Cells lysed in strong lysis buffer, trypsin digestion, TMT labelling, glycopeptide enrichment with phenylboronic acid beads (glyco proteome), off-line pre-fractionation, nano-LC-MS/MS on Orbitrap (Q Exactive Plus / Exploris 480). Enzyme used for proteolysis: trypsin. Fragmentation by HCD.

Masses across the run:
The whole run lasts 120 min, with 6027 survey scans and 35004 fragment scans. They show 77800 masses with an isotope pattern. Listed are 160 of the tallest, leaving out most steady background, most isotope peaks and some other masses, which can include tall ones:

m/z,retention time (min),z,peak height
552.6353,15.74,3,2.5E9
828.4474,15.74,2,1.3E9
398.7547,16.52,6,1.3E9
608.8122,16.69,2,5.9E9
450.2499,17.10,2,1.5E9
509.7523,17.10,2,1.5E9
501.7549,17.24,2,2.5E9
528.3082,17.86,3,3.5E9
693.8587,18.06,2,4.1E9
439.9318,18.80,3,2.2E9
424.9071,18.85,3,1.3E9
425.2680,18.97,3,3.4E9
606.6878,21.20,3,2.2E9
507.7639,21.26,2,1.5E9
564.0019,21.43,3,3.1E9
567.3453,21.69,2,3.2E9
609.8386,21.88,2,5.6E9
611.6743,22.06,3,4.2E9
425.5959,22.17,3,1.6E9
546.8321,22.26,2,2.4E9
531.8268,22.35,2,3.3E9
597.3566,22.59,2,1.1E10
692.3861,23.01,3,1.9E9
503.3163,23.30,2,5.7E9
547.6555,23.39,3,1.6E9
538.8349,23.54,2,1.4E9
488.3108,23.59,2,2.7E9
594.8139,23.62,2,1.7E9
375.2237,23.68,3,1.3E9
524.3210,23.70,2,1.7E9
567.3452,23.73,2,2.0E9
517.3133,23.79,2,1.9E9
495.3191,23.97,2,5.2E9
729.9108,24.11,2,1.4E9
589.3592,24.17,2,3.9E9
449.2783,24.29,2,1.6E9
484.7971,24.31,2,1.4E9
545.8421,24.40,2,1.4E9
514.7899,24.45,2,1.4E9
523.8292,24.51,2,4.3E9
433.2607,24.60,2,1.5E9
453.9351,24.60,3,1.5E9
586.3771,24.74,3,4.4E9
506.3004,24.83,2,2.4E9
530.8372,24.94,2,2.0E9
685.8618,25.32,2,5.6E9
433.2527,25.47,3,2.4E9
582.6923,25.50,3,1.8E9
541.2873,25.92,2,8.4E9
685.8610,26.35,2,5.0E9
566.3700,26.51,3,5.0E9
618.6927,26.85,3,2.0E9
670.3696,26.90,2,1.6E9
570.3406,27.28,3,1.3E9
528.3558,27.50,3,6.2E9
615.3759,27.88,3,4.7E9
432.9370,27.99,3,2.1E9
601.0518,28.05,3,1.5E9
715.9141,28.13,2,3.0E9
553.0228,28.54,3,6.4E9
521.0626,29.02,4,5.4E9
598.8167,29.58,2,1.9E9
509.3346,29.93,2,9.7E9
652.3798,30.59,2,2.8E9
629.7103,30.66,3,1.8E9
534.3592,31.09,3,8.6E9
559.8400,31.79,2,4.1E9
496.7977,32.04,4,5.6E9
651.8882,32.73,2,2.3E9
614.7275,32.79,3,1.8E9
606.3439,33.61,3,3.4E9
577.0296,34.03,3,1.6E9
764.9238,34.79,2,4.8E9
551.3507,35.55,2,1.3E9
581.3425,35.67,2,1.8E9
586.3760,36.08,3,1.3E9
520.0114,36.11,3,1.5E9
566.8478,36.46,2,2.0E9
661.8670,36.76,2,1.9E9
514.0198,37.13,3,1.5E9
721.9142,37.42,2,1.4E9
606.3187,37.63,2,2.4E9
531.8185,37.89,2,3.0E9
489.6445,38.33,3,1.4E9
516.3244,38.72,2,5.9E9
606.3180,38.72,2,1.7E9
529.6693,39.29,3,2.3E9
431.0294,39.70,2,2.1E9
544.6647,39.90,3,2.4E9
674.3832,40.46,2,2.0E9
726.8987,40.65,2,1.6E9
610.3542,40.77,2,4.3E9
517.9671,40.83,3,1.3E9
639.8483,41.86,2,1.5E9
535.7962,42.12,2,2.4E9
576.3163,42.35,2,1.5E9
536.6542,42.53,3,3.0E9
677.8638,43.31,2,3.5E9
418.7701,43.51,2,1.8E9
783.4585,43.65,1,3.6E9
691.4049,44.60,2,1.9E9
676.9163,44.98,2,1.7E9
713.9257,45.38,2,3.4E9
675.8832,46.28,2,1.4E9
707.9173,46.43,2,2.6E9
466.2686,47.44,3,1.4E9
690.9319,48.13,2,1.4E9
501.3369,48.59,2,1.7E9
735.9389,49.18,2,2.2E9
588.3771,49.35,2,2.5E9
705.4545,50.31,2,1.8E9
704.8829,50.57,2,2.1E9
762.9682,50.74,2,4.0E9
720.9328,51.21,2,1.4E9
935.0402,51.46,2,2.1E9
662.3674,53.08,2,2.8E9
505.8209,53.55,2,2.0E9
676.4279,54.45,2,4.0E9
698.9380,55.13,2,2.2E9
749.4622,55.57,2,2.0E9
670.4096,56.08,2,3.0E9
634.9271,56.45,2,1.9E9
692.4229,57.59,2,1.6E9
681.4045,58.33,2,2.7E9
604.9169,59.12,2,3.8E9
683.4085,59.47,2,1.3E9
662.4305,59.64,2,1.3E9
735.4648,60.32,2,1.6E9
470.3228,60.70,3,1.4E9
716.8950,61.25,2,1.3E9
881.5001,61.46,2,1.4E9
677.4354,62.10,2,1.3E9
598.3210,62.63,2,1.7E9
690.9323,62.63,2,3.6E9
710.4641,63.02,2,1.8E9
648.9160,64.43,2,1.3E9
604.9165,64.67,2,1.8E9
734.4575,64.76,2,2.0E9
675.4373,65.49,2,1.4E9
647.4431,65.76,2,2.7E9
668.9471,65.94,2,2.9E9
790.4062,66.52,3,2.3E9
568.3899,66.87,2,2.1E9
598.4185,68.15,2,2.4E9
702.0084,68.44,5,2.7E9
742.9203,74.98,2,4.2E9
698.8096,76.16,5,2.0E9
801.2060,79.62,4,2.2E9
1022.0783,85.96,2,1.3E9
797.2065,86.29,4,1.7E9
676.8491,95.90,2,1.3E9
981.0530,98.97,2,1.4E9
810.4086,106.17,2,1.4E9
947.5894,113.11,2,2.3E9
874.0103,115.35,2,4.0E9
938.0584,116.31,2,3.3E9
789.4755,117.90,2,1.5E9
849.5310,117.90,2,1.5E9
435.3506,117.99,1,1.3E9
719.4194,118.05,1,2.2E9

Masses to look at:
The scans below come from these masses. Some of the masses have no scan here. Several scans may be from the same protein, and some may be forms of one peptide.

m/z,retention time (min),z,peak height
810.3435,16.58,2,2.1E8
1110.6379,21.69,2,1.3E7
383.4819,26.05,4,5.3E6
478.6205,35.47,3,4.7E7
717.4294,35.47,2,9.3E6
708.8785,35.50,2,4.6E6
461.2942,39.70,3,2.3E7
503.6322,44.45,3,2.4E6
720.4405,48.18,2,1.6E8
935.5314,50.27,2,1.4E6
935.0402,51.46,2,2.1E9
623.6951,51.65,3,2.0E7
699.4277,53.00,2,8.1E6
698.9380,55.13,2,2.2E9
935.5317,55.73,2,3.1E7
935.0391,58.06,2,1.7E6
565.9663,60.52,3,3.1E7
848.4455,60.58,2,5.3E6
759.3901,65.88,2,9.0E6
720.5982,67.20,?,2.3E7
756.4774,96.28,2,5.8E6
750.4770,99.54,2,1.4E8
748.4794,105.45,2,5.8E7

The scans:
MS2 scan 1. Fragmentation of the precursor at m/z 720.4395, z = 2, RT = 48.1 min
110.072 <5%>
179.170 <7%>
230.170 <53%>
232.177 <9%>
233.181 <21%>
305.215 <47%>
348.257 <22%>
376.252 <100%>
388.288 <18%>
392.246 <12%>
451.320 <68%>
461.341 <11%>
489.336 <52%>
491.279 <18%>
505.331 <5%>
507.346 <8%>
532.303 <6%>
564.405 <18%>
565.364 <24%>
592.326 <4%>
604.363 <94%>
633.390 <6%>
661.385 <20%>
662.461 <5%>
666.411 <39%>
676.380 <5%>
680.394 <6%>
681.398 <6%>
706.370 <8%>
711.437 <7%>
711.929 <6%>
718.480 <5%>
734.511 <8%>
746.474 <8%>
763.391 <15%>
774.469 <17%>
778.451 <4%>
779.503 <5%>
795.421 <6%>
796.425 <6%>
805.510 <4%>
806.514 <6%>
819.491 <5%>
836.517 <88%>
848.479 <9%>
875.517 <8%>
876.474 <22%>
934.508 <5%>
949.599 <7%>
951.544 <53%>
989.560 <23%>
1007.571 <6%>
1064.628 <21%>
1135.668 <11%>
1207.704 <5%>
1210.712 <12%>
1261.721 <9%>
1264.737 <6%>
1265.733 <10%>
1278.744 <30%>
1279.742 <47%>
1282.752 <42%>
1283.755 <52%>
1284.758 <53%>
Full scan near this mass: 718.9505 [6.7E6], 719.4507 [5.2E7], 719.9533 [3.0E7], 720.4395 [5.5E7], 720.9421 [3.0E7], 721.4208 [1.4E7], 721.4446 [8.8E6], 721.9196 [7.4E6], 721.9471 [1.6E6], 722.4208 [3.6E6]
First choice: [+304.2071]-AIDGITNK[+304.2071]
Estimated confidence: 0.60
Lower-ranked matches: [+304.2071]-ALDGITNK[+304.2071] (prob. 0.35)
The sequence fits with Ile and with Leu.
Source protein: Hemagglutinin (HA, A0A516TQ70, Influenza A virus) (or a close relative)
Peak annotations under the best match: {"451.320": "y1", "565.364": "y2", "666.411": "y3", "836.517": "y5", "951.544": "y6", "1064.628": "y7", "376.252": "b1", "489.336": "b2", "604.363": "b3", "661.385": "b4", "774.469": "b5", "875.517": "b6", "989.560": "b7", "819.491": "y5-NH3", "348.257": "a1", "461.341": "a2", "633.390": "a4", "746.474": "a5", "711.437": "precursor-H2O^2+", "711.929": "precursor-NH3^2+", "305.215": "tag ion"}

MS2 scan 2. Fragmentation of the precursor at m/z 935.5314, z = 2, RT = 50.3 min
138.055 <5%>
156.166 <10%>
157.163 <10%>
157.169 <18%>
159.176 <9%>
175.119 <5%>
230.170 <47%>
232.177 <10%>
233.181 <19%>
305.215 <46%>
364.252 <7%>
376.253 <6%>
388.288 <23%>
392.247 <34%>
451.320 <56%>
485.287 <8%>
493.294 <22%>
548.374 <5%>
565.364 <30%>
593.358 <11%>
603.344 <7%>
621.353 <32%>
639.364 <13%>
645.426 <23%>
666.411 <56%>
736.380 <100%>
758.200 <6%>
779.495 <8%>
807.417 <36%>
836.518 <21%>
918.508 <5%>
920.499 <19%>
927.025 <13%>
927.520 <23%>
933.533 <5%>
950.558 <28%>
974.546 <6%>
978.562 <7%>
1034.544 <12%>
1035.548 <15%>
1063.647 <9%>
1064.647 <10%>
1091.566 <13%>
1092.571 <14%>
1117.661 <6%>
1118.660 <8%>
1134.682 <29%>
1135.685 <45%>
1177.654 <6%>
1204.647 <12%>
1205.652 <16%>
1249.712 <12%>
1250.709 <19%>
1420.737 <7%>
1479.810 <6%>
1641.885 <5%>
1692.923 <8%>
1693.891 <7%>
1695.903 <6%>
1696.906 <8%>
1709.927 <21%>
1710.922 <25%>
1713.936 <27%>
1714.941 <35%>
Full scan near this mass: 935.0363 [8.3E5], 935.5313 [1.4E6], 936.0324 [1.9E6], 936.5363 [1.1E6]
First choice: [+304.2071]-STQDAINGITNK[+304.2071]
Estimated confidence: 0.99
Source protein: Hemagglutinin (HA, A0A516TQ70, Influenza A virus) (or a close relative)
Peak annotations: {"451.320": "y1", "565.364": "y2", "666.411": "y3", "779.495": "y4", "836.518": "y5", "950.558": "y6", "1063.647": "y7", "1134.682": "y8", "1249.712": "y9", "392.247": "b1", "493.294": "b2", "621.353": "b3", "736.380": "b4", "807.417": "b5", "920.499": "b6", "1034.544": "b7", "1091.566": "b8", "1204.647": "b9", "933.533": "y6-NH3", "1117.661": "y8-NH3", "603.344": "b3-H2O", "364.252": "a1", "593.358": "a3", "927.025": "precursor-NH3^2+", "305.215": "tag ion", "927.520": "precursor-NH3^2+ iso1", "1035.548": "b7 iso1", "1064.647": "y7 iso1", "1092.571": "b8 iso1", "1118.660": "y8-NH3 iso1", "1205.652": "b9 iso1"}

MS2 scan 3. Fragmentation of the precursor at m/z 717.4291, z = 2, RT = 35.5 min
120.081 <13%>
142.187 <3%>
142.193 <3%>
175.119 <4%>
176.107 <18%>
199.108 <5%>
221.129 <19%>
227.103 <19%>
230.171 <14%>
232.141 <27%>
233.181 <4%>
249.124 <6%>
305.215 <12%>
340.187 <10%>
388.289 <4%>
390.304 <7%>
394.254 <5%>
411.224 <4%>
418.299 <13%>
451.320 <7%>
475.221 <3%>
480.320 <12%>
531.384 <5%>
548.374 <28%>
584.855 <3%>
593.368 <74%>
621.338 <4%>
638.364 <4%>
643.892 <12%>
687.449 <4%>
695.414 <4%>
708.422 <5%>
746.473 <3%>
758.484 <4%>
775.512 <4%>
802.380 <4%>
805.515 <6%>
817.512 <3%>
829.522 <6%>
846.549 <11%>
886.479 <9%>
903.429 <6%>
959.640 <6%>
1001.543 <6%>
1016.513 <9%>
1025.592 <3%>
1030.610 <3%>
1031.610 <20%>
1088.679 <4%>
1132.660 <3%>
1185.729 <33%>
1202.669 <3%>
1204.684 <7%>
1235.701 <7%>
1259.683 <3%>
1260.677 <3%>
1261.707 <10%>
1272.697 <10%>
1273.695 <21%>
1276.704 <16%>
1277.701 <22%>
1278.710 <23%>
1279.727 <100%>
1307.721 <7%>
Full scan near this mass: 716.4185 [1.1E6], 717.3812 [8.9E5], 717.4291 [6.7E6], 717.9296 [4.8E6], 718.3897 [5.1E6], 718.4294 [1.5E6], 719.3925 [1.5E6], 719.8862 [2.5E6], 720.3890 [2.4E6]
First choice: FTPEIAARPK[+304.2071]
Estimated confidence: 0.99
Source protein: Hemagglutinin (HA, A0A516TQ70, Influenza A virus)
Peak annotations: {"451.320": "y1", "548.374": "y2", "775.512": "y4", "846.549": "y5", "959.640": "y6", "480.320": "y6^2+", "1088.679": "y7", "1185.729": "y8", "593.368": "y8^2+", "643.892": "y9^2+", "249.124": "b2", "475.221": "b4", "886.479": "b8", "687.449": "y3-NH3", "758.484": "y4-NH3", "829.522": "y5-NH3", "584.855": "y8-NH3^2+", "221.129": "a2", "708.422": "precursor-H2O^2+", "340.187": "PEI internal", "411.224": "PEIA internal", "638.364": "PEIAAR internal", "120.081": "imm(F)", "305.215": "tag ion"}

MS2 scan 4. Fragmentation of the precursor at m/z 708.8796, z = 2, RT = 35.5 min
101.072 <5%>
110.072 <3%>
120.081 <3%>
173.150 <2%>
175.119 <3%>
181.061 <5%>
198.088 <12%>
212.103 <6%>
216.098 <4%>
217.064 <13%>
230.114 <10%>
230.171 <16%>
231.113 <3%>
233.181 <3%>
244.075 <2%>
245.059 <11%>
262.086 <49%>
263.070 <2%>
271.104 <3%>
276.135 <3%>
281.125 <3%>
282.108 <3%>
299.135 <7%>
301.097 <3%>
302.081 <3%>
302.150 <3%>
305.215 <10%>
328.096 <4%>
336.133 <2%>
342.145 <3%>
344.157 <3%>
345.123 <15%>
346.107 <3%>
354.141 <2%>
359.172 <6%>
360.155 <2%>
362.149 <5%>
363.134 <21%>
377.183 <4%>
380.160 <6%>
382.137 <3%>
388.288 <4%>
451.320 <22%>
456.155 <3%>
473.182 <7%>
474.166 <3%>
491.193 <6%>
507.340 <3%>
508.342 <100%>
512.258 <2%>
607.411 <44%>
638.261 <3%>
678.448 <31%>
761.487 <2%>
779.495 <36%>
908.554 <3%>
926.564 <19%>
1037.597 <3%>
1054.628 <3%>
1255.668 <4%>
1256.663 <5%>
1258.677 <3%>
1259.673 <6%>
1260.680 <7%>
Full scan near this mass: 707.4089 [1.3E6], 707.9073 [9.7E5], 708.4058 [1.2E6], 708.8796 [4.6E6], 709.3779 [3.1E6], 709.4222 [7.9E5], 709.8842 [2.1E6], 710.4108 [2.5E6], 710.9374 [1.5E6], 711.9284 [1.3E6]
First choice: M[+15.9949]NTQFTAVGK[+304.2071]
Estimated confidence: 0.99
Source protein: Hemagglutinin (HA, A0A516TQ70, Influenza A virus)
Peak annotations: {"451.320": "y1", "508.342": "y2", "607.411": "y3", "678.448": "y4", "779.495": "y5", "926.564": "y6", "1054.628": "y7", "262.086": "b2", "363.134": "b3", "491.193": "b4", "638.261": "b5", "761.487": "y5-H2O", "908.554": "y6-H2O", "1037.597": "y7-NH3", "198.088": "b2-CH4SO", "244.075": "b2-H2O", "245.059": "b2-NH3", "299.135": "b3-CH4SO", "345.123": "b3-H2O", "346.107": "b3-NH3", "473.182": "b4-H2O", "474.166": "b4-NH3", "212.103": "TQ-H2O internal", "216.098": "NT internal", "230.114": "TQ internal", "276.135": "QF internal", "344.157": "NTQ internal", "359.172": "TQF-H2O internal", "377.183": "TQF internal", "101.072": "imm(Q)", "120.081": "imm(F)", "305.215": "tag ion"}

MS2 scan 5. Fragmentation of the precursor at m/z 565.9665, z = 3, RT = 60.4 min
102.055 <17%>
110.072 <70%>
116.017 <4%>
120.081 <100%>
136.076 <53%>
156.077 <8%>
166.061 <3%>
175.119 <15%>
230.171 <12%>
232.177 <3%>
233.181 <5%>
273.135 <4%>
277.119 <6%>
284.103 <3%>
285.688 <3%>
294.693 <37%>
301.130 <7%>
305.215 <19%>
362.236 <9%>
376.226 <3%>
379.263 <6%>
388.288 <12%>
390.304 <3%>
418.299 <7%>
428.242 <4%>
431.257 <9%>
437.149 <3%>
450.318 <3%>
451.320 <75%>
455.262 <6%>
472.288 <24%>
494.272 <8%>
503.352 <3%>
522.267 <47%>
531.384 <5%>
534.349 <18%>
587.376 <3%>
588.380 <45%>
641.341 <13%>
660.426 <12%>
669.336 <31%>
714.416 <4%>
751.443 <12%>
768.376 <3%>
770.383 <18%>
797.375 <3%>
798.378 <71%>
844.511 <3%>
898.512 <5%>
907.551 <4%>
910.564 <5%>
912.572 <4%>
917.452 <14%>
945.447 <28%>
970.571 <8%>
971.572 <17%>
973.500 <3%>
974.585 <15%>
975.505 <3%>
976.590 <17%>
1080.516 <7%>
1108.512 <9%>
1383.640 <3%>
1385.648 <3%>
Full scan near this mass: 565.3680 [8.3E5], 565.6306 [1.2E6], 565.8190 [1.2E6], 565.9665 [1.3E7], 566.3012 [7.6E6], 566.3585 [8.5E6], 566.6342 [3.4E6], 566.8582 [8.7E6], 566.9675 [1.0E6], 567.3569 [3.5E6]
First choice: [+304.2071]-GC[+57.0215]FEFYHK[+304.2071]
Estimated confidence: 0.99
Source protein: Hemagglutinin (HA, A0A516TQ70, Influenza A virus)
Peak annotations: {"451.320": "y1", "588.380": "y2", "294.693": "y2^2+", "751.443": "y3", "376.226": "y3^2+", "898.512": "y4", "362.236": "b1", "522.267": "b2", "669.336": "b3", "798.378": "b4", "945.447": "b5", "1108.512": "b6", "494.272": "a2", "641.341": "a3", "770.383": "a4", "917.452": "a5", "1080.516": "a6", "273.135": "YH-CO internal", "277.119": "FE internal", "301.130": "YH internal", "437.149": "C[+57.0215]FE internal", "102.055": "imm(E)", "110.072": "imm(H)", "120.081": "imm(F)", "136.076": "imm(Y)", "305.215": "tag ion"}

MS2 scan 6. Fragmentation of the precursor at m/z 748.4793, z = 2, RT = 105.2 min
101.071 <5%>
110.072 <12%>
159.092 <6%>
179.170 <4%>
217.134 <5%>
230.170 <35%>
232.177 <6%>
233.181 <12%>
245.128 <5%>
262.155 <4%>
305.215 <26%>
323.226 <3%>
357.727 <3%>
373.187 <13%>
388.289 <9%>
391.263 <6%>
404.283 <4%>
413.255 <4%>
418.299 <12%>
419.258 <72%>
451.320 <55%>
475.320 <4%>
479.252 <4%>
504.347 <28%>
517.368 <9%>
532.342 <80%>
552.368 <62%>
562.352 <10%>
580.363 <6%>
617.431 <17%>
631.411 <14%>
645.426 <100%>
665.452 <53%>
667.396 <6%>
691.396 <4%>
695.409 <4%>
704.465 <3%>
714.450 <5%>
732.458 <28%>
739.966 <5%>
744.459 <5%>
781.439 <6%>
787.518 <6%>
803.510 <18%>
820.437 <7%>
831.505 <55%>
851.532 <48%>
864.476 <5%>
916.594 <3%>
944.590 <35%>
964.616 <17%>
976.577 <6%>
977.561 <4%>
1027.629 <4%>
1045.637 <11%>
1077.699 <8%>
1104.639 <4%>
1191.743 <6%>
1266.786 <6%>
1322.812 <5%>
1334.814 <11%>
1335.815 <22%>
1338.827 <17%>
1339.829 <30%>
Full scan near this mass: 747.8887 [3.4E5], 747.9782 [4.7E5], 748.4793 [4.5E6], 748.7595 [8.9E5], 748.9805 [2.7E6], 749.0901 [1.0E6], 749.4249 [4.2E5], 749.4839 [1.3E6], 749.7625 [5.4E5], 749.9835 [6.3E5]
First choice: [+304.2071]-NLLWLTK[+304.2071]
Estimated confidence: 0.50
Lower-ranked matches: [+304.2071]-NLLWITK[+304.2071] (prob. 0.30); [+304.2071]-NLIWLTK[+304.2071] (prob. 0.15)
The sequence fits with Ile and with Leu.
Source protein: Hemagglutinin (HA, A0A516TQ70, Influenza A virus)
Peak annotations under the best match: {"451.320": "y1", "552.368": "y2", "665.452": "y3", "851.532": "y4", "964.616": "y5", "1077.699": "y6", "419.258": "b1", "532.342": "b2", "645.426": "b3", "831.505": "b4", "944.590": "b5", "1045.637": "b6", "1027.629": "b6-H2O", "391.263": "a1", "504.347": "a2", "617.431": "a3", "803.510": "a4", "916.594": "a5", "739.966": "precursor-NH3^2+", "413.255": "LLW internal", "159.092": "imm(W)", "305.215": "tag ion"}

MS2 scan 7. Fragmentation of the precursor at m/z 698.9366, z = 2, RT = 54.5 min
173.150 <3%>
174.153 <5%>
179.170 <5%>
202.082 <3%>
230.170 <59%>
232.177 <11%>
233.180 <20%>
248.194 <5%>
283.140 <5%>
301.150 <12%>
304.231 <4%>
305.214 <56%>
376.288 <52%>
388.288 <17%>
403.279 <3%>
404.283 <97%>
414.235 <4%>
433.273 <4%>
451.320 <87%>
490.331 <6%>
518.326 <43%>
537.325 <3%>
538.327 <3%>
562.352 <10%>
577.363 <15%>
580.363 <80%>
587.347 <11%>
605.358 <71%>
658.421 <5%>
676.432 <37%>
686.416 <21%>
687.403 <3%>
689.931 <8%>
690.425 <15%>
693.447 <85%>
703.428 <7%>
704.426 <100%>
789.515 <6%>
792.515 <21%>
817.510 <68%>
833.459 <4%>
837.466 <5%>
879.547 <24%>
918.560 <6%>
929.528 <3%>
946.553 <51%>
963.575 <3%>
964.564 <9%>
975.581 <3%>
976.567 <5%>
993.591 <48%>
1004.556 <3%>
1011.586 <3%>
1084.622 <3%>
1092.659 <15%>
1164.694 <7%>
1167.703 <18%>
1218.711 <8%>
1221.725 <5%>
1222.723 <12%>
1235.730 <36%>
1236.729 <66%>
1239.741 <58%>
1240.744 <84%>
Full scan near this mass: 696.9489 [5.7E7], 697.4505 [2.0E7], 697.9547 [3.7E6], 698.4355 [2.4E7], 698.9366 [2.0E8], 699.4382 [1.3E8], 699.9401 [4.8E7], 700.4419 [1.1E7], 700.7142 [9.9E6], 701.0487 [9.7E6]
First choice: [+304.2071]-VNSVIEK[+304.2071]
Estimated confidence: 0.99
Source protein: Hemagglutinin (HA, A0A516TQ70, Influenza A virus)
Peak annotations: {"451.320": "y1", "580.363": "y2", "693.447": "y3", "792.515": "y4", "879.547": "y5", "993.591": "y6", "404.283": "b1", "518.326": "b2", "605.358": "b3", "704.426": "b4", "817.510": "b5", "946.553": "b6", "562.352": "y2-H2O", "975.581": "y6-H2O", "976.567": "y6-NH3", "587.347": "b3-H2O", "686.416": "b4-H2O", "687.403": "b4-NH3", "929.528": "b6-NH3", "376.288": "a1", "490.331": "a2", "577.363": "a3", "676.432": "a4", "789.515": "a5", "918.560": "a6", "689.931": "precursor-H2O^2+", "690.425": "precursor-NH3^2+", "202.082": "NS internal", "283.140": "NSV-H2O internal", "301.150": "NSV internal", "414.235": "NSVI internal", "305.214": "tag ion"}

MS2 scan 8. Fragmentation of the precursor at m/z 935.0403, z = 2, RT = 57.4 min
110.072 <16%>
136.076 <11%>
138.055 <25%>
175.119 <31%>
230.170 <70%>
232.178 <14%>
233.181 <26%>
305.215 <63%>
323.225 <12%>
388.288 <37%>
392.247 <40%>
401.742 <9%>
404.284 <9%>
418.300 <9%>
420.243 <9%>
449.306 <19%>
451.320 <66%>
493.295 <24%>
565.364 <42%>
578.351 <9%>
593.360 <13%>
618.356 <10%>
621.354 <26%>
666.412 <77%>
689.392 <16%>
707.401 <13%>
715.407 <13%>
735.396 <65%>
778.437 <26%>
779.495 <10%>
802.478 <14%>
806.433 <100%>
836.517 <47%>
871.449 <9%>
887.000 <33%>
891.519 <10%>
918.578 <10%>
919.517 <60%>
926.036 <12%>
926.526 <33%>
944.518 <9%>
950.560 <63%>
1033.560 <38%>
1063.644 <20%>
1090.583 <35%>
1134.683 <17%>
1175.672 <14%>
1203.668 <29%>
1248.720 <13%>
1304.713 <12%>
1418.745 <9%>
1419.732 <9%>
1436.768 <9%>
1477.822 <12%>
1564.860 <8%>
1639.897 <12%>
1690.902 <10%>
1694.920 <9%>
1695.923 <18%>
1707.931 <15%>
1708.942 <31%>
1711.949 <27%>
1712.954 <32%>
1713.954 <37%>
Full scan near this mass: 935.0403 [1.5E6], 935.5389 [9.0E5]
First choice: [+304.2071]-STQNAINGITNK[+304.2071]
Estimated confidence: 0.75
Lower-ranked matches: [+304.2071]-STQNAINGLTNK[+304.2071] (prob. 0.25)
The sequence fits with Ile and with Leu.
Source protein: Hemagglutinin (HA, A0A516TQ70, Influenza A virus)
Peak annotations under the best match: {"451.320": "y1", "565.364": "y2", "666.412": "y3", "779.495": "y4", "836.517": "y5", "950.560": "y6", "1063.644": "y7", "1134.683": "y8", "1248.720": "y9", "1477.822": "y11", "392.247": "b1", "493.295": "b2", "621.354": "b3", "735.396": "b4", "806.433": "b5", "919.517": "b6", "1033.560": "b7", "1090.583": "b8", "1203.668": "b9", "1304.713": "b10", "1418.745": "b11", "593.360": "a3", "707.401": "a4", "778.437": "a5", "891.519": "a6", "1175.672": "a9", "926.036": "precursor-H2O^2+", "926.526": "precursor-NH3^2+", "305.215": "tag ion"}

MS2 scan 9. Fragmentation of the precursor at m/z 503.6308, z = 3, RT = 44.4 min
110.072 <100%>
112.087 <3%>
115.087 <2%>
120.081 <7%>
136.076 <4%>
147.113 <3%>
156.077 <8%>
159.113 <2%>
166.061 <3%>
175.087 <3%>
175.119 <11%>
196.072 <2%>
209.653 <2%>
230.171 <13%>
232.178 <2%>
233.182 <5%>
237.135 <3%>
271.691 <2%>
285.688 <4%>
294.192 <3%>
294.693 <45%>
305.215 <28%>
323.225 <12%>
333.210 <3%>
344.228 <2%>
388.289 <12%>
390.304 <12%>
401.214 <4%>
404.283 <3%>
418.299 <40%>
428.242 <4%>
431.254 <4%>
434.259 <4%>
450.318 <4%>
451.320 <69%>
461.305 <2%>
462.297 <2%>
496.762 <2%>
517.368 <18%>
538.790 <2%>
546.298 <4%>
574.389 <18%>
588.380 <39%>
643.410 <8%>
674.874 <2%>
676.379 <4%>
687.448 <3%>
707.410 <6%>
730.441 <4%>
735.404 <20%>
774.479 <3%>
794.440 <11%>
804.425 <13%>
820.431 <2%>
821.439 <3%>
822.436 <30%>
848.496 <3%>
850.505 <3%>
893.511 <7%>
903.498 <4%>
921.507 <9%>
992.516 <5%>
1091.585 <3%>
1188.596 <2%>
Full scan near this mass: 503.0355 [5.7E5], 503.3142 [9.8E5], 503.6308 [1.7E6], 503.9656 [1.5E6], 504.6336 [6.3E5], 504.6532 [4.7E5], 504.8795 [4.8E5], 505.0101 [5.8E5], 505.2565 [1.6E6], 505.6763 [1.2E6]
First choice: [+304.2071]-LESMGVHK[+304.2071]
Estimated confidence: 0.30
Lower-ranked matches: [+304.2071]-IVMGDTHK[+304.2071] (prob. 0.05)
The evidence is split between these peptides.
Source protein: a variant or close relative of Hemagglutinin (HA, A0A516TQ70, Influenza A virus), if the peptide is right
Peak annotations under the best match: {"451.320": "y1", "588.380": "y2", "294.693": "y2^2+", "687.448": "y3", "344.228": "y3^2+", "1091.585": "y7", "546.298": "y7^2+", "418.299": "b1", "822.436": "b5", "921.507": "b6", "804.425": "b5-H2O", "903.498": "b6-H2O", "390.304": "a1", "794.440": "a5", "893.511": "a6", "237.135": "VH internal", "110.072": "imm(H)", "305.215": "tag ion"}

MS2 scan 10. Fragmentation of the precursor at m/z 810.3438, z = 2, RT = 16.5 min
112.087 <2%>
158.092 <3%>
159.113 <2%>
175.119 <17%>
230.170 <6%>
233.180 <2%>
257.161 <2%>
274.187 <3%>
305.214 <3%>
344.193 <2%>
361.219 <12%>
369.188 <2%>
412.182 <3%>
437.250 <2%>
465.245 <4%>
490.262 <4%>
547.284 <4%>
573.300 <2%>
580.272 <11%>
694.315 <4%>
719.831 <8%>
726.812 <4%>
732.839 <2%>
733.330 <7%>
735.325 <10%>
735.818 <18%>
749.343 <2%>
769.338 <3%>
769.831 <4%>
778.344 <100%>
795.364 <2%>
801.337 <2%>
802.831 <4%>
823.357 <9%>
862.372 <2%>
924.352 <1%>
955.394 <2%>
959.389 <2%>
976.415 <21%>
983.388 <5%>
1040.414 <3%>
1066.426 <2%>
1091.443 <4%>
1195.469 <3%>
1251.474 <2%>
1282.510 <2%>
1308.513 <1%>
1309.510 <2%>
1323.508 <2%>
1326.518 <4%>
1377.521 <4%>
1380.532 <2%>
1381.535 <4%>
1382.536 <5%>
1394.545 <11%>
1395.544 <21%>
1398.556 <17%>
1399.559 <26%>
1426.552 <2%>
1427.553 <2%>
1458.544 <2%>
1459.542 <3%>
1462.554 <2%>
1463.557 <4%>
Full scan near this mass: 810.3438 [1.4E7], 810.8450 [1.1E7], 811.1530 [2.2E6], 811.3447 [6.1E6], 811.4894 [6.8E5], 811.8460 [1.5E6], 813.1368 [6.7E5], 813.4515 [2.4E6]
First choice: [+304.2071]-C[+57.0215]DNEC[+57.0215]M[+15.9949]ESVR
Estimated confidence: 0.99
Source protein: Hemagglutinin (HA, A0A516TQ70, Influenza A virus)
Peak annotations: {"175.119": "y1", "274.187": "y2", "361.219": "y3", "490.262": "y4", "1040.414": "y8", "465.245": "b1", "580.272": "b2", "694.315": "b3", "823.357": "b4", "983.388": "b5", "158.092": "y1-NH3", "257.161": "y2-NH3", "344.193": "y3-NH3", "573.300": "y5-CH4SO", "733.330": "y6-CH4SO", "862.372": "y7-CH4SO", "976.415": "y8-CH4SO", "1091.443": "y9-CH4SO", "1066.426": "b6-CH4SO", "1195.469": "b7-CH4SO", "1427.553": "b9-H2O", "437.250": "a1", "795.364": "a4", "955.394": "a5", "778.344": "precursor-CH4SO^2+", "801.337": "precursor-H2O^2+", "112.087": "imm(R-NH3)", "305.214": "tag ion"}

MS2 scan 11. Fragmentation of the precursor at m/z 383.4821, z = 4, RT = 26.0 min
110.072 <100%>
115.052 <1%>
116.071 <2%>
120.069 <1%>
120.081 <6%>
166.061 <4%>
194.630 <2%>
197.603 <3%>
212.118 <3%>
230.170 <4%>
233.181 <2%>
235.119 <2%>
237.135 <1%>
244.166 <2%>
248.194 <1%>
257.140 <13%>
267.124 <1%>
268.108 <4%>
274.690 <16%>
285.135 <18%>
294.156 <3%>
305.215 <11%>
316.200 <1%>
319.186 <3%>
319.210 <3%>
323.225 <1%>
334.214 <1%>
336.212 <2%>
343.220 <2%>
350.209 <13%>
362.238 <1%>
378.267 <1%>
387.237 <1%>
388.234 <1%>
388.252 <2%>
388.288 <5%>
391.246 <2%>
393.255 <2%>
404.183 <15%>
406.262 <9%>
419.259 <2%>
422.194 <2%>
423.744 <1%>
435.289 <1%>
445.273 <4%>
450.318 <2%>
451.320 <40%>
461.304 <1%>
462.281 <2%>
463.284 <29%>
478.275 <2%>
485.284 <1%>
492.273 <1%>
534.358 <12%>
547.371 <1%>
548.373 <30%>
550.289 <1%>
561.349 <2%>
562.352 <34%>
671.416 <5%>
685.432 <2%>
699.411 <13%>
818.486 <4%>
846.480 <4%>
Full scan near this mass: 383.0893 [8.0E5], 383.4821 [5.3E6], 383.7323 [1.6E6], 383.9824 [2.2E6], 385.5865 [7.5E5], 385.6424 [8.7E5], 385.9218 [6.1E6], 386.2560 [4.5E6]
First choice: [+304.2071]-TGVHFHPK[+304.2071]
Estimated confidence: 0.99
Source protein: Nipped-B-like protein (NIPBL, Q6KC79)
Peak annotations: {"451.320": "y1", "548.373": "y2", "274.690": "y2^2+", "685.432": "y3", "343.220": "y3^2+", "485.284": "y5^2+", "406.262": "b1", "463.284": "b2", "562.352": "b3", "699.411": "b4", "350.209": "b4^2+", "846.480": "b5", "423.744": "b5^2+", "492.273": "b6^2+", "445.273": "b2-H2O", "378.267": "a1", "435.289": "a2", "534.358": "a3", "671.416": "a4", "818.486": "a5", "235.119": "HP internal", "237.135": "VH internal", "257.140": "HF-CO internal", "285.135": "HF internal", "294.156": "GVH internal", "422.194": "HFH internal", "110.072": "imm(H)", "120.081": "imm(F)", "305.215": "tag ion"}

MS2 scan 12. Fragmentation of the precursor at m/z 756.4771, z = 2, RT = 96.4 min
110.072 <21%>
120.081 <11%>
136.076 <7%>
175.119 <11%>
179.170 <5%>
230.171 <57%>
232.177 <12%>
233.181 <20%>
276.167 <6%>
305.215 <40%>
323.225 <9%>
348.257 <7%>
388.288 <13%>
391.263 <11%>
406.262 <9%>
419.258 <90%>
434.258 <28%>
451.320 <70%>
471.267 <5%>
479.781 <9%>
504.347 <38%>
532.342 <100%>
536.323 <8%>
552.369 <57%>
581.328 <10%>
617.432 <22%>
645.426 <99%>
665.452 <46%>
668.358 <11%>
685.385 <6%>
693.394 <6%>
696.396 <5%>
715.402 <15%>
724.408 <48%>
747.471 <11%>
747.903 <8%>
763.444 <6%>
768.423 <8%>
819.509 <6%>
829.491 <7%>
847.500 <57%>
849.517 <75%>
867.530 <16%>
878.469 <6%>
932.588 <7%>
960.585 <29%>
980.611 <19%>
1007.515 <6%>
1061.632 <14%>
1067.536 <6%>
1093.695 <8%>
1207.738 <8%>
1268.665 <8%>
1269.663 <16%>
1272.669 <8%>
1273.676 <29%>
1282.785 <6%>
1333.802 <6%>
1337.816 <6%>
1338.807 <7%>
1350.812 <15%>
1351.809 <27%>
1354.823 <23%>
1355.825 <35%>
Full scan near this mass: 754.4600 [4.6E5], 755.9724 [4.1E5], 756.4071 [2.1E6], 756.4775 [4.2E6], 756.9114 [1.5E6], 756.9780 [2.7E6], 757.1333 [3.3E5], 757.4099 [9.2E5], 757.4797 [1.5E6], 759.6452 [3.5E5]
First choice: [+304.2071]-NLLW[+15.9949]ITK[+304.2071]
Estimated confidence: 0.30
Lower-ranked matches: [+304.2071]-NLLW[+15.9949]LTK[+304.2071] (prob. 0.30); [+304.2071]-NLIW[+15.9949]LTK[+304.2071] (prob. 0.25)
The sequence fits with Ile and with Leu.
Source protein: Hemagglutinin (HA, A0A516TQ70, Influenza A virus)
Peak annotations under the best match: {"451.320": "y1", "552.369": "y2", "665.452": "y3", "867.530": "y4", "980.611": "y5", "1093.695": "y6", "419.258": "b1", "532.342": "b2", "645.426": "b3", "847.500": "b4", "960.585": "b5", "1061.632": "b6", "849.517": "y4-H2O", "829.491": "b4-H2O", "391.263": "a1", "504.347": "a2", "617.432": "a3", "819.509": "a4", "932.588": "a5", "747.471": "precursor-H2O^2+", "305.215": "tag ion"}

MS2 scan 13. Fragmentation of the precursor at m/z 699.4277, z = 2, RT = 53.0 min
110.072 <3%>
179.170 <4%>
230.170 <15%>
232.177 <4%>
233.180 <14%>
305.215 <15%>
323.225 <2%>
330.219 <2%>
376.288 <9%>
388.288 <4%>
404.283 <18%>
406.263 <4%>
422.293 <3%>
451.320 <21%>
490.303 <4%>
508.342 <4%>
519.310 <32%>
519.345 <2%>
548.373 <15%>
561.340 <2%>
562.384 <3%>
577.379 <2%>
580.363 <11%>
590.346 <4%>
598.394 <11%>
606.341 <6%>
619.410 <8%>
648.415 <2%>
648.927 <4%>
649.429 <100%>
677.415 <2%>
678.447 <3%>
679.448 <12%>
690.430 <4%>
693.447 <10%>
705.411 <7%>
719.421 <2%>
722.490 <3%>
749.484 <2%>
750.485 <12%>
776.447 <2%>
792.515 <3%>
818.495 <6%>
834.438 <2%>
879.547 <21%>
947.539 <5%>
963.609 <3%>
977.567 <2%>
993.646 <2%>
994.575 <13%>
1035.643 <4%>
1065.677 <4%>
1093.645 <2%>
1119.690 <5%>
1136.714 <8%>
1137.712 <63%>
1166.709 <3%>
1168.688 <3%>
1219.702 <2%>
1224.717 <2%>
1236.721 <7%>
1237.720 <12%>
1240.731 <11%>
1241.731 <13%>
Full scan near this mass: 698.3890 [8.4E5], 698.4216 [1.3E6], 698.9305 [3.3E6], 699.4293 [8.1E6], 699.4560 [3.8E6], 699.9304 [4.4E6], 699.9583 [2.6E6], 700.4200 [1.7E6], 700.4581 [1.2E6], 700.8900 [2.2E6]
First choice: [+304.2071]-VDSVIEK[+304.2071]
Estimated confidence: 0.99
Source protein: Hemagglutinin (HA, A0A516TQ70, Influenza A virus) (or a close relative)
Peak annotations: {"451.320": "y1", "580.363": "y2", "693.447": "y3", "792.515": "y4", "879.547": "y5", "994.575": "y6", "404.283": "b1", "519.310": "b2", "606.341": "b3", "705.411": "b4", "818.495": "b5", "947.539": "b6", "376.288": "a1", "677.415": "a4", "690.430": "precursor-H2O^2+", "305.215": "tag ion"}

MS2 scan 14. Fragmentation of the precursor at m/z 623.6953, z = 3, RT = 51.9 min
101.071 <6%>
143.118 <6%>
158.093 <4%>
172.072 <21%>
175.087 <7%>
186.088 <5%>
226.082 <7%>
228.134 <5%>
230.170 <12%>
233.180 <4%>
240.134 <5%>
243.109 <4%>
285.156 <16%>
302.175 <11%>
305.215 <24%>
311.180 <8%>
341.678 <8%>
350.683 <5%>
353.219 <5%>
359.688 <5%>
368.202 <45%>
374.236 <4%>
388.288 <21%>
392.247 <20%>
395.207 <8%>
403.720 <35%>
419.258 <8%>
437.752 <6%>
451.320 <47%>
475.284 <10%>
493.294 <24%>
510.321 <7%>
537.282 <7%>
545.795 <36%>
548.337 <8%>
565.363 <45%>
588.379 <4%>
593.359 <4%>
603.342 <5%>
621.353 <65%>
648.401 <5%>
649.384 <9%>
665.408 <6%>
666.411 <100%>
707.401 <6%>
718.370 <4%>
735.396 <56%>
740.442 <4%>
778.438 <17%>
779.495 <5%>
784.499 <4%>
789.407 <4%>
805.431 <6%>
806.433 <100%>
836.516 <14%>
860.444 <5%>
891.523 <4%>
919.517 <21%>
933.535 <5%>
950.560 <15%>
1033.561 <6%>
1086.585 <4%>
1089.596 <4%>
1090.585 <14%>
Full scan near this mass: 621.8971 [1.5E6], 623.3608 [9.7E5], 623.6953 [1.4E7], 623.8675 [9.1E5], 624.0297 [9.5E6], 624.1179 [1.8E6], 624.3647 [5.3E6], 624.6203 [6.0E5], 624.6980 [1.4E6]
First choice: [+304.2071]-STQNAINGITNK[+304.2071]
Estimated confidence: 0.75
Lower-ranked matches: [+304.2071]-STQNAINGLTNK[+304.2071] (prob. 0.25)
The sequence fits with Ile and with Leu.
Source protein: Hemagglutinin (HA, A0A516TQ70, Influenza A virus)
Peak annotations under the best match: {"451.320": "y1", "565.363": "y2", "666.411": "y3", "779.495": "y4", "836.516": "y5", "950.560": "y6", "392.247": "b1", "493.294": "b2", "621.353": "b3", "735.396": "b4", "806.433": "b5", "919.517": "b6", "1033.561": "b7", "1090.585": "b8", "548.337": "y2-NH3", "648.401": "y3-H2O", "649.384": "y3-NH3", "933.535": "y6-NH3", "475.284": "b2-H2O", "603.342": "b3-H2O", "718.370": "b4-NH3", "789.407": "b5-NH3", "593.359": "a3", "707.401": "a4", "778.438": "a5", "891.523": "a6", "158.093": "NA-CO internal", "172.072": "NG internal", "186.088": "NA internal", "228.134": "IN internal", "243.109": "QN internal", "285.156": "ING internal", "101.071": "imm(Q)", "305.215": "tag ion"}

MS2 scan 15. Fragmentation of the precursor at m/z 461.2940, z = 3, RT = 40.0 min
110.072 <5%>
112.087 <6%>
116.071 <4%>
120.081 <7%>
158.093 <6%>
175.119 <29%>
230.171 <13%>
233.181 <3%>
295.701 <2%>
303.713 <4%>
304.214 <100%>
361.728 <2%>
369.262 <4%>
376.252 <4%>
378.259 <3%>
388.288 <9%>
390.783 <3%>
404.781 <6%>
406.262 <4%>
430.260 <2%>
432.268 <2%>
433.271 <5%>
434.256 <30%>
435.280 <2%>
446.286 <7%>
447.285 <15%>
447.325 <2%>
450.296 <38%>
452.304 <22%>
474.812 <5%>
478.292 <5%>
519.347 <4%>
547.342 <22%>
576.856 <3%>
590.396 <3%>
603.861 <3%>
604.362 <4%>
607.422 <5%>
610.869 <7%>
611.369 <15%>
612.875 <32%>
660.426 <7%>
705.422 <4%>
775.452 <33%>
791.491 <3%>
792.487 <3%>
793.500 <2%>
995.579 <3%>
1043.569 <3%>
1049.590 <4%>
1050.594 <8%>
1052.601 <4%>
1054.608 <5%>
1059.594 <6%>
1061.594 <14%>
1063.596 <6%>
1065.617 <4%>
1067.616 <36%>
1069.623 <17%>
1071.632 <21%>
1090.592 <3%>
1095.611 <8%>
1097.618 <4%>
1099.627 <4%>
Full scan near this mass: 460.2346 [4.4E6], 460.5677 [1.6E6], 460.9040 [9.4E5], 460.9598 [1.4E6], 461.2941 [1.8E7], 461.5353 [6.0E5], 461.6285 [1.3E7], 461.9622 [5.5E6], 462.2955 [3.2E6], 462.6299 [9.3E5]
First choice: unidentified

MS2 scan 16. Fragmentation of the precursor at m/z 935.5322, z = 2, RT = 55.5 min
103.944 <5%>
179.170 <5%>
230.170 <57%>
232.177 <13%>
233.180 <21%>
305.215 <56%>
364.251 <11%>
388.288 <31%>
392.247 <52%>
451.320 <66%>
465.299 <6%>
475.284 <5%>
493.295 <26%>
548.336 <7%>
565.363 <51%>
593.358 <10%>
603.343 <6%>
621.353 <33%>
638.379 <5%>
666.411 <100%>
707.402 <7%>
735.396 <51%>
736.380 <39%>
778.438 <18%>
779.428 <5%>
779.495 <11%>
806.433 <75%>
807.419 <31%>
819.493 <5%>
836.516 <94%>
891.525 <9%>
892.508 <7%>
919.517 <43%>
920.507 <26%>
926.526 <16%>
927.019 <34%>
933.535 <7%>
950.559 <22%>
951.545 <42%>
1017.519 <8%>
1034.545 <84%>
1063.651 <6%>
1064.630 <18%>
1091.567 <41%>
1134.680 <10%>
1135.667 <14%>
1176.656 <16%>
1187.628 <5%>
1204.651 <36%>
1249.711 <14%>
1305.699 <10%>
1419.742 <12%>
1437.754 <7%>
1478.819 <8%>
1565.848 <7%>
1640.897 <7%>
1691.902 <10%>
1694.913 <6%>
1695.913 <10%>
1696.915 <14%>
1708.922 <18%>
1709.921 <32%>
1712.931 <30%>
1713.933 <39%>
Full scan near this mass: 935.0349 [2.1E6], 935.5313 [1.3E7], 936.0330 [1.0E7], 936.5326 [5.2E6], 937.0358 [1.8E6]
First choice: [+304.2071]-STQNAIDGITNK[+304.2071]
Estimated confidence: 0.60
Lower-ranked matches: [+304.2071]-STQNALDGITNK[+304.2071] (prob. 0.35)
The sequence fits with Ile and with Leu.
Source protein: Hemagglutinin (HA, A0A516TQ70, Influenza A virus) (or a close relative)
Peak annotations under the best match: {"451.320": "y1", "565.363": "y2", "666.411": "y3", "779.495": "y4", "836.516": "y5", "951.545": "y6", "1064.630": "y7", "1135.667": "y8", "1249.711": "y9", "1478.819": "y11", "392.247": "b1", "493.295": "b2", "621.353": "b3", "735.396": "b4", "806.433": "b5", "919.517": "b6", "1034.545": "b7", "1091.567": "b8", "1204.651": "b9", "1305.699": "b10", "1419.742": "b11", "548.336": "y2-NH3", "819.493": "y5-NH3", "933.535": "y6-H2O", "475.284": "b2-H2O", "603.343": "b3-H2O", "1017.519": "b7-NH3", "1187.628": "b9-NH3", "364.251": "a1", "465.299": "a2", "593.358": "a3", "707.402": "a4", "778.438": "a5", "891.525": "a6", "1176.656": "a9", "926.526": "precursor-H2O^2+", "927.019": "precursor-NH3^2+", "305.215": "tag ion"}

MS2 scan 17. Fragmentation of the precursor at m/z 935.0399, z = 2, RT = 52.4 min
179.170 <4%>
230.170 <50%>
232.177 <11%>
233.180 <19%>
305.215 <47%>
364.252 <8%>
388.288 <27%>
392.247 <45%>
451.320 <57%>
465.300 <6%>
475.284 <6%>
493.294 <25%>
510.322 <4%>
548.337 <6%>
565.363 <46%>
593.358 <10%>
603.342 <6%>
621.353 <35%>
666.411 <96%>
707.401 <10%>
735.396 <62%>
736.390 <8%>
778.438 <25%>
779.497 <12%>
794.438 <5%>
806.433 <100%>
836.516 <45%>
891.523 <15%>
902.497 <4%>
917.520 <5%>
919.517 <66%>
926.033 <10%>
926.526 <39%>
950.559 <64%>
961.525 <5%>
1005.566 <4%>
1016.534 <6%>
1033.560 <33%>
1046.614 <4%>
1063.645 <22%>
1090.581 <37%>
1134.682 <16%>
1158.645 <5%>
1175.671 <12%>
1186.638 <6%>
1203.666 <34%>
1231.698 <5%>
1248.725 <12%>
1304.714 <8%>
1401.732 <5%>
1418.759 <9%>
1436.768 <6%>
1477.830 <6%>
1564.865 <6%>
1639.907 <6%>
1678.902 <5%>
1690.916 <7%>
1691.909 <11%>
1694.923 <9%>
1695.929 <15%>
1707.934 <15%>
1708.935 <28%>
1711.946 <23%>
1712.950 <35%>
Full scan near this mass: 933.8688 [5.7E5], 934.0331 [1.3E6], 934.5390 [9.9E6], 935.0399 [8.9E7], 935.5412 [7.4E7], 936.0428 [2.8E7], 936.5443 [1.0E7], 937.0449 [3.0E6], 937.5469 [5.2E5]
First choice: [+304.2071]-STQNAINGITNK[+304.2071]
Estimated confidence: 0.75
Lower-ranked matches: [+304.2071]-STQNAINGLTNK[+304.2071] (prob. 0.25)
The sequence fits with Ile and with Leu.
Source protein: Hemagglutinin (HA, A0A516TQ70, Influenza A virus)
Peak annotations under the best match: {"451.320": "y1", "565.363": "y2", "666.411": "y3", "779.497": "y4", "836.516": "y5", "950.559": "y6", "1063.645": "y7", "1134.682": "y8", "1248.725": "y9", "1477.830": "y11", "392.247": "b1", "493.294": "b2", "621.353": "b3", "735.396": "b4", "806.433": "b5", "919.517": "b6", "1033.560": "b7", "1090.581": "b8", "1203.666": "b9", "1304.714": "b10", "1418.759": "b11", "548.337": "y2-NH3", "1046.614": "y7-NH3", "1231.698": "y9-NH3", "475.284": "b2-H2O", "603.342": "b3-H2O", "902.497": "b6-NH3", "1016.534": "b7-NH3", "1186.638": "b9-NH3", "1401.732": "b11-NH3", "364.252": "a1", "465.300": "a2", "593.358": "a3", "707.401": "a4", "778.438": "a5", "891.523": "a6", "1005.566": "a7", "1175.671": "a9", "926.033": "precursor-H2O^2+", "926.526": "precursor-NH3^2+", "305.215": "tag ion"}

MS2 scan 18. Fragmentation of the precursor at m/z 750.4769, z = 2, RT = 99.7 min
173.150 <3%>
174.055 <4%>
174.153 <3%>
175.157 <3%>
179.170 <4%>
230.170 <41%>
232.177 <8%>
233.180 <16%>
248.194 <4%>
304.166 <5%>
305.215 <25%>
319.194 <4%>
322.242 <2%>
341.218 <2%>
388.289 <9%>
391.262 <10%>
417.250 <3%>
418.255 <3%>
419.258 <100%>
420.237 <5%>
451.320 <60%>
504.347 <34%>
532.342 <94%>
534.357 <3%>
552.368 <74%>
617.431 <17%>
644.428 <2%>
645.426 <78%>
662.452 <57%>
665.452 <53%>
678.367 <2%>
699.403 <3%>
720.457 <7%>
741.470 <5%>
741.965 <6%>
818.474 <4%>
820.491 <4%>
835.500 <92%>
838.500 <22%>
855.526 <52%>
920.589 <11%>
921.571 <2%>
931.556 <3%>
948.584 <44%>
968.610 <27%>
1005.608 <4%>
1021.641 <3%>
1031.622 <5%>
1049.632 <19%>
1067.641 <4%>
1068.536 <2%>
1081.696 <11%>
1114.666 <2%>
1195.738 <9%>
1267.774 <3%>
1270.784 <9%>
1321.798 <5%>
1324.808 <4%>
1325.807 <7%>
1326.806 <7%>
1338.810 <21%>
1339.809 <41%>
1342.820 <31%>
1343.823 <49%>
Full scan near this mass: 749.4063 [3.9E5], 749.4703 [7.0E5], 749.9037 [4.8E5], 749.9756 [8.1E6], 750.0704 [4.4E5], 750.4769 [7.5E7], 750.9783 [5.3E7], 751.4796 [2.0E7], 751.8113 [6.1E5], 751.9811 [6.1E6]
First choice: [+304.2071]-NLLW[+3.9949]ITK[+304.2071]
Estimated confidence: 0.30
Lower-ranked matches: [+304.2071]-NLLW[+3.9949]LTK[+304.2071] (prob. 0.30); [+304.2071]-NLIW[+3.9949]LTK[+304.2071] (prob. 0.25)
The sequence fits with Ile and with Leu.
Source protein: Hemagglutinin (HA, A0A516TQ70, Influenza A virus)
Peak annotations under the best match: {"451.320": "y1", "552.368": "y2", "665.452": "y3", "855.526": "y4", "968.610": "y5", "1081.696": "y6", "419.258": "b1", "532.342": "b2", "645.426": "b3", "835.500": "b4", "948.584": "b5", "1049.632": "b6", "534.357": "y2-H2O", "838.500": "y4-NH3", "818.474": "b4-NH3", "931.556": "b5-NH3", "1031.622": "b6-H2O", "391.262": "a1", "504.347": "a2", "617.431": "a3", "920.589": "a5", "1021.641": "a6", "741.470": "precursor-H2O^2+", "741.965": "precursor-NH3^2+", "304.166": "LW[+3.9949] internal", "417.250": "LLW[+3.9949] internal", "305.215": "tag ion"}

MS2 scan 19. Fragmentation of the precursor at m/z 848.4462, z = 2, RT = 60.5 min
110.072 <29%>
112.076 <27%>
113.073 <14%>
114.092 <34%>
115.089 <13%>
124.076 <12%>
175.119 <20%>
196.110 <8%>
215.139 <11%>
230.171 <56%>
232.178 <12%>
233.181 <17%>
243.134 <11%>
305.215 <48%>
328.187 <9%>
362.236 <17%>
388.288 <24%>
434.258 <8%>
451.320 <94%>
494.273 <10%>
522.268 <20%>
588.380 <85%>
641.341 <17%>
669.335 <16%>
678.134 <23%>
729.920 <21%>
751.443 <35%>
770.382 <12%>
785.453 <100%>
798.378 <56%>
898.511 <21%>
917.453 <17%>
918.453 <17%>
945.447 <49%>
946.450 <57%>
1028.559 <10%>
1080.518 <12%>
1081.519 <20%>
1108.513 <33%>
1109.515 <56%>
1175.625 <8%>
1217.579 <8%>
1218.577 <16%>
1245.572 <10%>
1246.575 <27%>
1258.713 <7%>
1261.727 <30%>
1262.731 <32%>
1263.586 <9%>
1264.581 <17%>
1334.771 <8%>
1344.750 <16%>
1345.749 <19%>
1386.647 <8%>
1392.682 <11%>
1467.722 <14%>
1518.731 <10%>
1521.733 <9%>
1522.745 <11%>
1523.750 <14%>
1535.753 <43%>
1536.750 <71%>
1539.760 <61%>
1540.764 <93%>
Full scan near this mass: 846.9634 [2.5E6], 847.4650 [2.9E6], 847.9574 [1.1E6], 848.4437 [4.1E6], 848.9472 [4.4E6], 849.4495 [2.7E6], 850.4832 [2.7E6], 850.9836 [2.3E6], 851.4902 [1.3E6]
The same neutral mass as scan 5, at another charge and at about the same time. The peaks in common include scan 5's b3, b4, b5, b6, y1, y2, y3 and y4.
First choice: [+304.2071]-GC[+57.0215]FEFYHK[+304.2071]
Estimated confidence: 0.99
Source protein: Hemagglutinin (HA, A0A516TQ70, Influenza A virus)
Peak annotations: {"451.320": "y1", "588.380": "y2", "751.443": "y3", "898.511": "y4", "362.236": "b1", "522.268": "b2", "669.335": "b3", "798.378": "b4", "945.447": "b5", "1108.513": "b6", "1245.572": "b7", "494.273": "a2", "641.341": "a3", "770.382": "a4", "917.453": "a5", "1080.518": "a6", "1217.579": "a7", "110.072": "imm(H)", "305.215": "tag ion", "918.453": "a5 iso1", "946.450": "b5 iso1"}

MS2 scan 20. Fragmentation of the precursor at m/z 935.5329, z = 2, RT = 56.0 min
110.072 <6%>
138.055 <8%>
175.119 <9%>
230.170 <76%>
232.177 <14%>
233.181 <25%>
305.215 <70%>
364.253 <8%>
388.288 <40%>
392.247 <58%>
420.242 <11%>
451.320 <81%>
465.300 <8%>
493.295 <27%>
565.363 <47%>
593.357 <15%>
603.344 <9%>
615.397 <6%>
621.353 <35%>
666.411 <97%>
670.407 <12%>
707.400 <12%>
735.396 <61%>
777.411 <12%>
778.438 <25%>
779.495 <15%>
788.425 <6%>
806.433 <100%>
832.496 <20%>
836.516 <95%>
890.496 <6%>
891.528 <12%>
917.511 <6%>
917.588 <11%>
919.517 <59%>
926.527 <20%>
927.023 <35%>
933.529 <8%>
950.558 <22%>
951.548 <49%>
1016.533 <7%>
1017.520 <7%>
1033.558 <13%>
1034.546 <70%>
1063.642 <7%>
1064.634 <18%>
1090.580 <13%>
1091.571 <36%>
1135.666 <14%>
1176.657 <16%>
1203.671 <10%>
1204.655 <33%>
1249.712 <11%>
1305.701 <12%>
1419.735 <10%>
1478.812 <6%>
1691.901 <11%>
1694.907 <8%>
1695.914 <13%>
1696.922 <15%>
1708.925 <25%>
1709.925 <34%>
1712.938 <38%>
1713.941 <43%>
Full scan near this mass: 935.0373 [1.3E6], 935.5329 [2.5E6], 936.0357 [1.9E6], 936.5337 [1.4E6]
First choice: [+304.2071]-STQNAIDGITNK[+304.2071]
Estimated confidence: 0.60
Lower-ranked matches: [+304.2071]-STQNALDGITNK[+304.2071] (prob. 0.35)
The sequence fits with Ile and with Leu.
Source protein: Hemagglutinin (HA, A0A516TQ70, Influenza A virus) (or a close relative)
Peak annotations under the best match: {"451.320": "y1", "565.363": "y2", "666.411": "y3", "779.495": "y4", "836.516": "y5", "951.548": "y6", "1064.634": "y7", "1135.666": "y8", "1249.712": "y9", "1478.812": "y11", "392.247": "b1", "493.295": "b2", "621.353": "b3", "735.396": "b4", "806.433": "b5", "919.517": "b6", "1034.546": "b7", "1091.571": "b8", "1204.655": "b9", "1305.701": "b10", "1419.735": "b11", "933.529": "y6-H2O", "603.344": "b3-H2O", "788.425": "b5-H2O", "1016.533": "b7-H2O", "1017.520": "b7-NH3", "364.253": "a1", "465.300": "a2", "593.357": "a3", "707.400": "a4", "778.438": "a5", "891.528": "a6", "1176.657": "a9", "926.527": "precursor-H2O^2+", "927.023": "precursor-NH3^2+", "305.215": "tag ion"}

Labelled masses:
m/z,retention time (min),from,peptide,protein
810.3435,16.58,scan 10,[+304.2071]-C[+57.0215]DNEC[+57.0215]M[+15.9949]ESVR,Hemagglutinin (A0A516TQ70)
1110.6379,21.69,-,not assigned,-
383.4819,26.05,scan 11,[+304.2071]-TGVHFHPK[+304.2071],NIPBL
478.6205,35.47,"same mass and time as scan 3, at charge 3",FTPEIAARPK[+304.2071],Hemagglutinin (A0A516TQ70)
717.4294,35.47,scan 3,FTPEIAARPK[+304.2071],Hemagglutinin (A0A516TQ70)
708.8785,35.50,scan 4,M[+15.9949]NTQFTAVGK[+304.2071],Hemagglutinin (A0A516TQ70)
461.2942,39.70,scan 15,not assigned,-
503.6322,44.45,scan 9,[+304.2071]-LESMGVHK[+304.2071] (only a guess),"a variant or close relative of Hemagglutinin (A0A516TQ70), if the peptide is right"
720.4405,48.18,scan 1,[+304.2071]-AIDGITNK[+304.2071] (I or L uncertain),Hemagglutinin (A0A516TQ70) (or a close relative)
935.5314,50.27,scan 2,[+304.2071]-STQDAINGITNK[+304.2071],Hemagglutinin (A0A516TQ70) (or a close relative)
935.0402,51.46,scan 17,[+304.2071]-STQNAINGITNK[+304.2071] (I or L uncertain),Hemagglutinin (A0A516TQ70)
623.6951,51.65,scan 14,[+304.2071]-STQNAINGITNK[+304.2071] (I or L uncertain),Hemagglutinin (A0A516TQ70)
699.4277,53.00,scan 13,[+304.2071]-VDSVIEK[+304.2071],Hemagglutinin (A0A516TQ70) (or a close relative)
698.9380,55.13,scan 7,[+304.2071]-VNSVIEK[+304.2071],Hemagglutinin (A0A516TQ70)
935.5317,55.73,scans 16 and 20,[+304.2071]-STQNAIDGITNK[+304.2071] (I or L uncertain),Hemagglutinin (A0A516TQ70) (or a close relative)
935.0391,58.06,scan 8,[+304.2071]-STQNAINGITNK[+304.2071] (I or L uncertain),Hemagglutinin (A0A516TQ70)
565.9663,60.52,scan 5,[+304.2071]-GC[+57.0215]FEFYHK[+304.2071],Hemagglutinin (A0A516TQ70)
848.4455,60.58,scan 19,[+304.2071]-GC[+57.0215]FEFYHK[+304.2071],Hemagglutinin (A0A516TQ70)
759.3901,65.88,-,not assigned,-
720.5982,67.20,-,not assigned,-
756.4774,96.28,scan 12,[+304.2071]-NLLW[+15.9949]ITK[+304.2071] (I or L uncertain),Hemagglutinin (A0A516TQ70)
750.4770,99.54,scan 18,[+304.2071]-NLLW[+3.9949]ITK[+304.2071] (I or L uncertain),Hemagglutinin (A0A516TQ70)
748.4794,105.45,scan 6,[+304.2071]-NLLWLTK[+304.2071] (I or L uncertain),Hemagglutinin (A0A516TQ70)

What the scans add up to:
- Scans 1, 2, 3, 4, 5, 6, 7, 8, 10, 12, 13, 14, 16, 17, 18, 19 and 20: 12 peptides of Hemagglutinin (HA, A0A516TQ70, Influenza A virus). These scans cover residues 163-169, 226-235, 383-411 and 479-496 of its 565 residues. 4 of the peptides could also come from a close relative. Scan 9 may belong here too.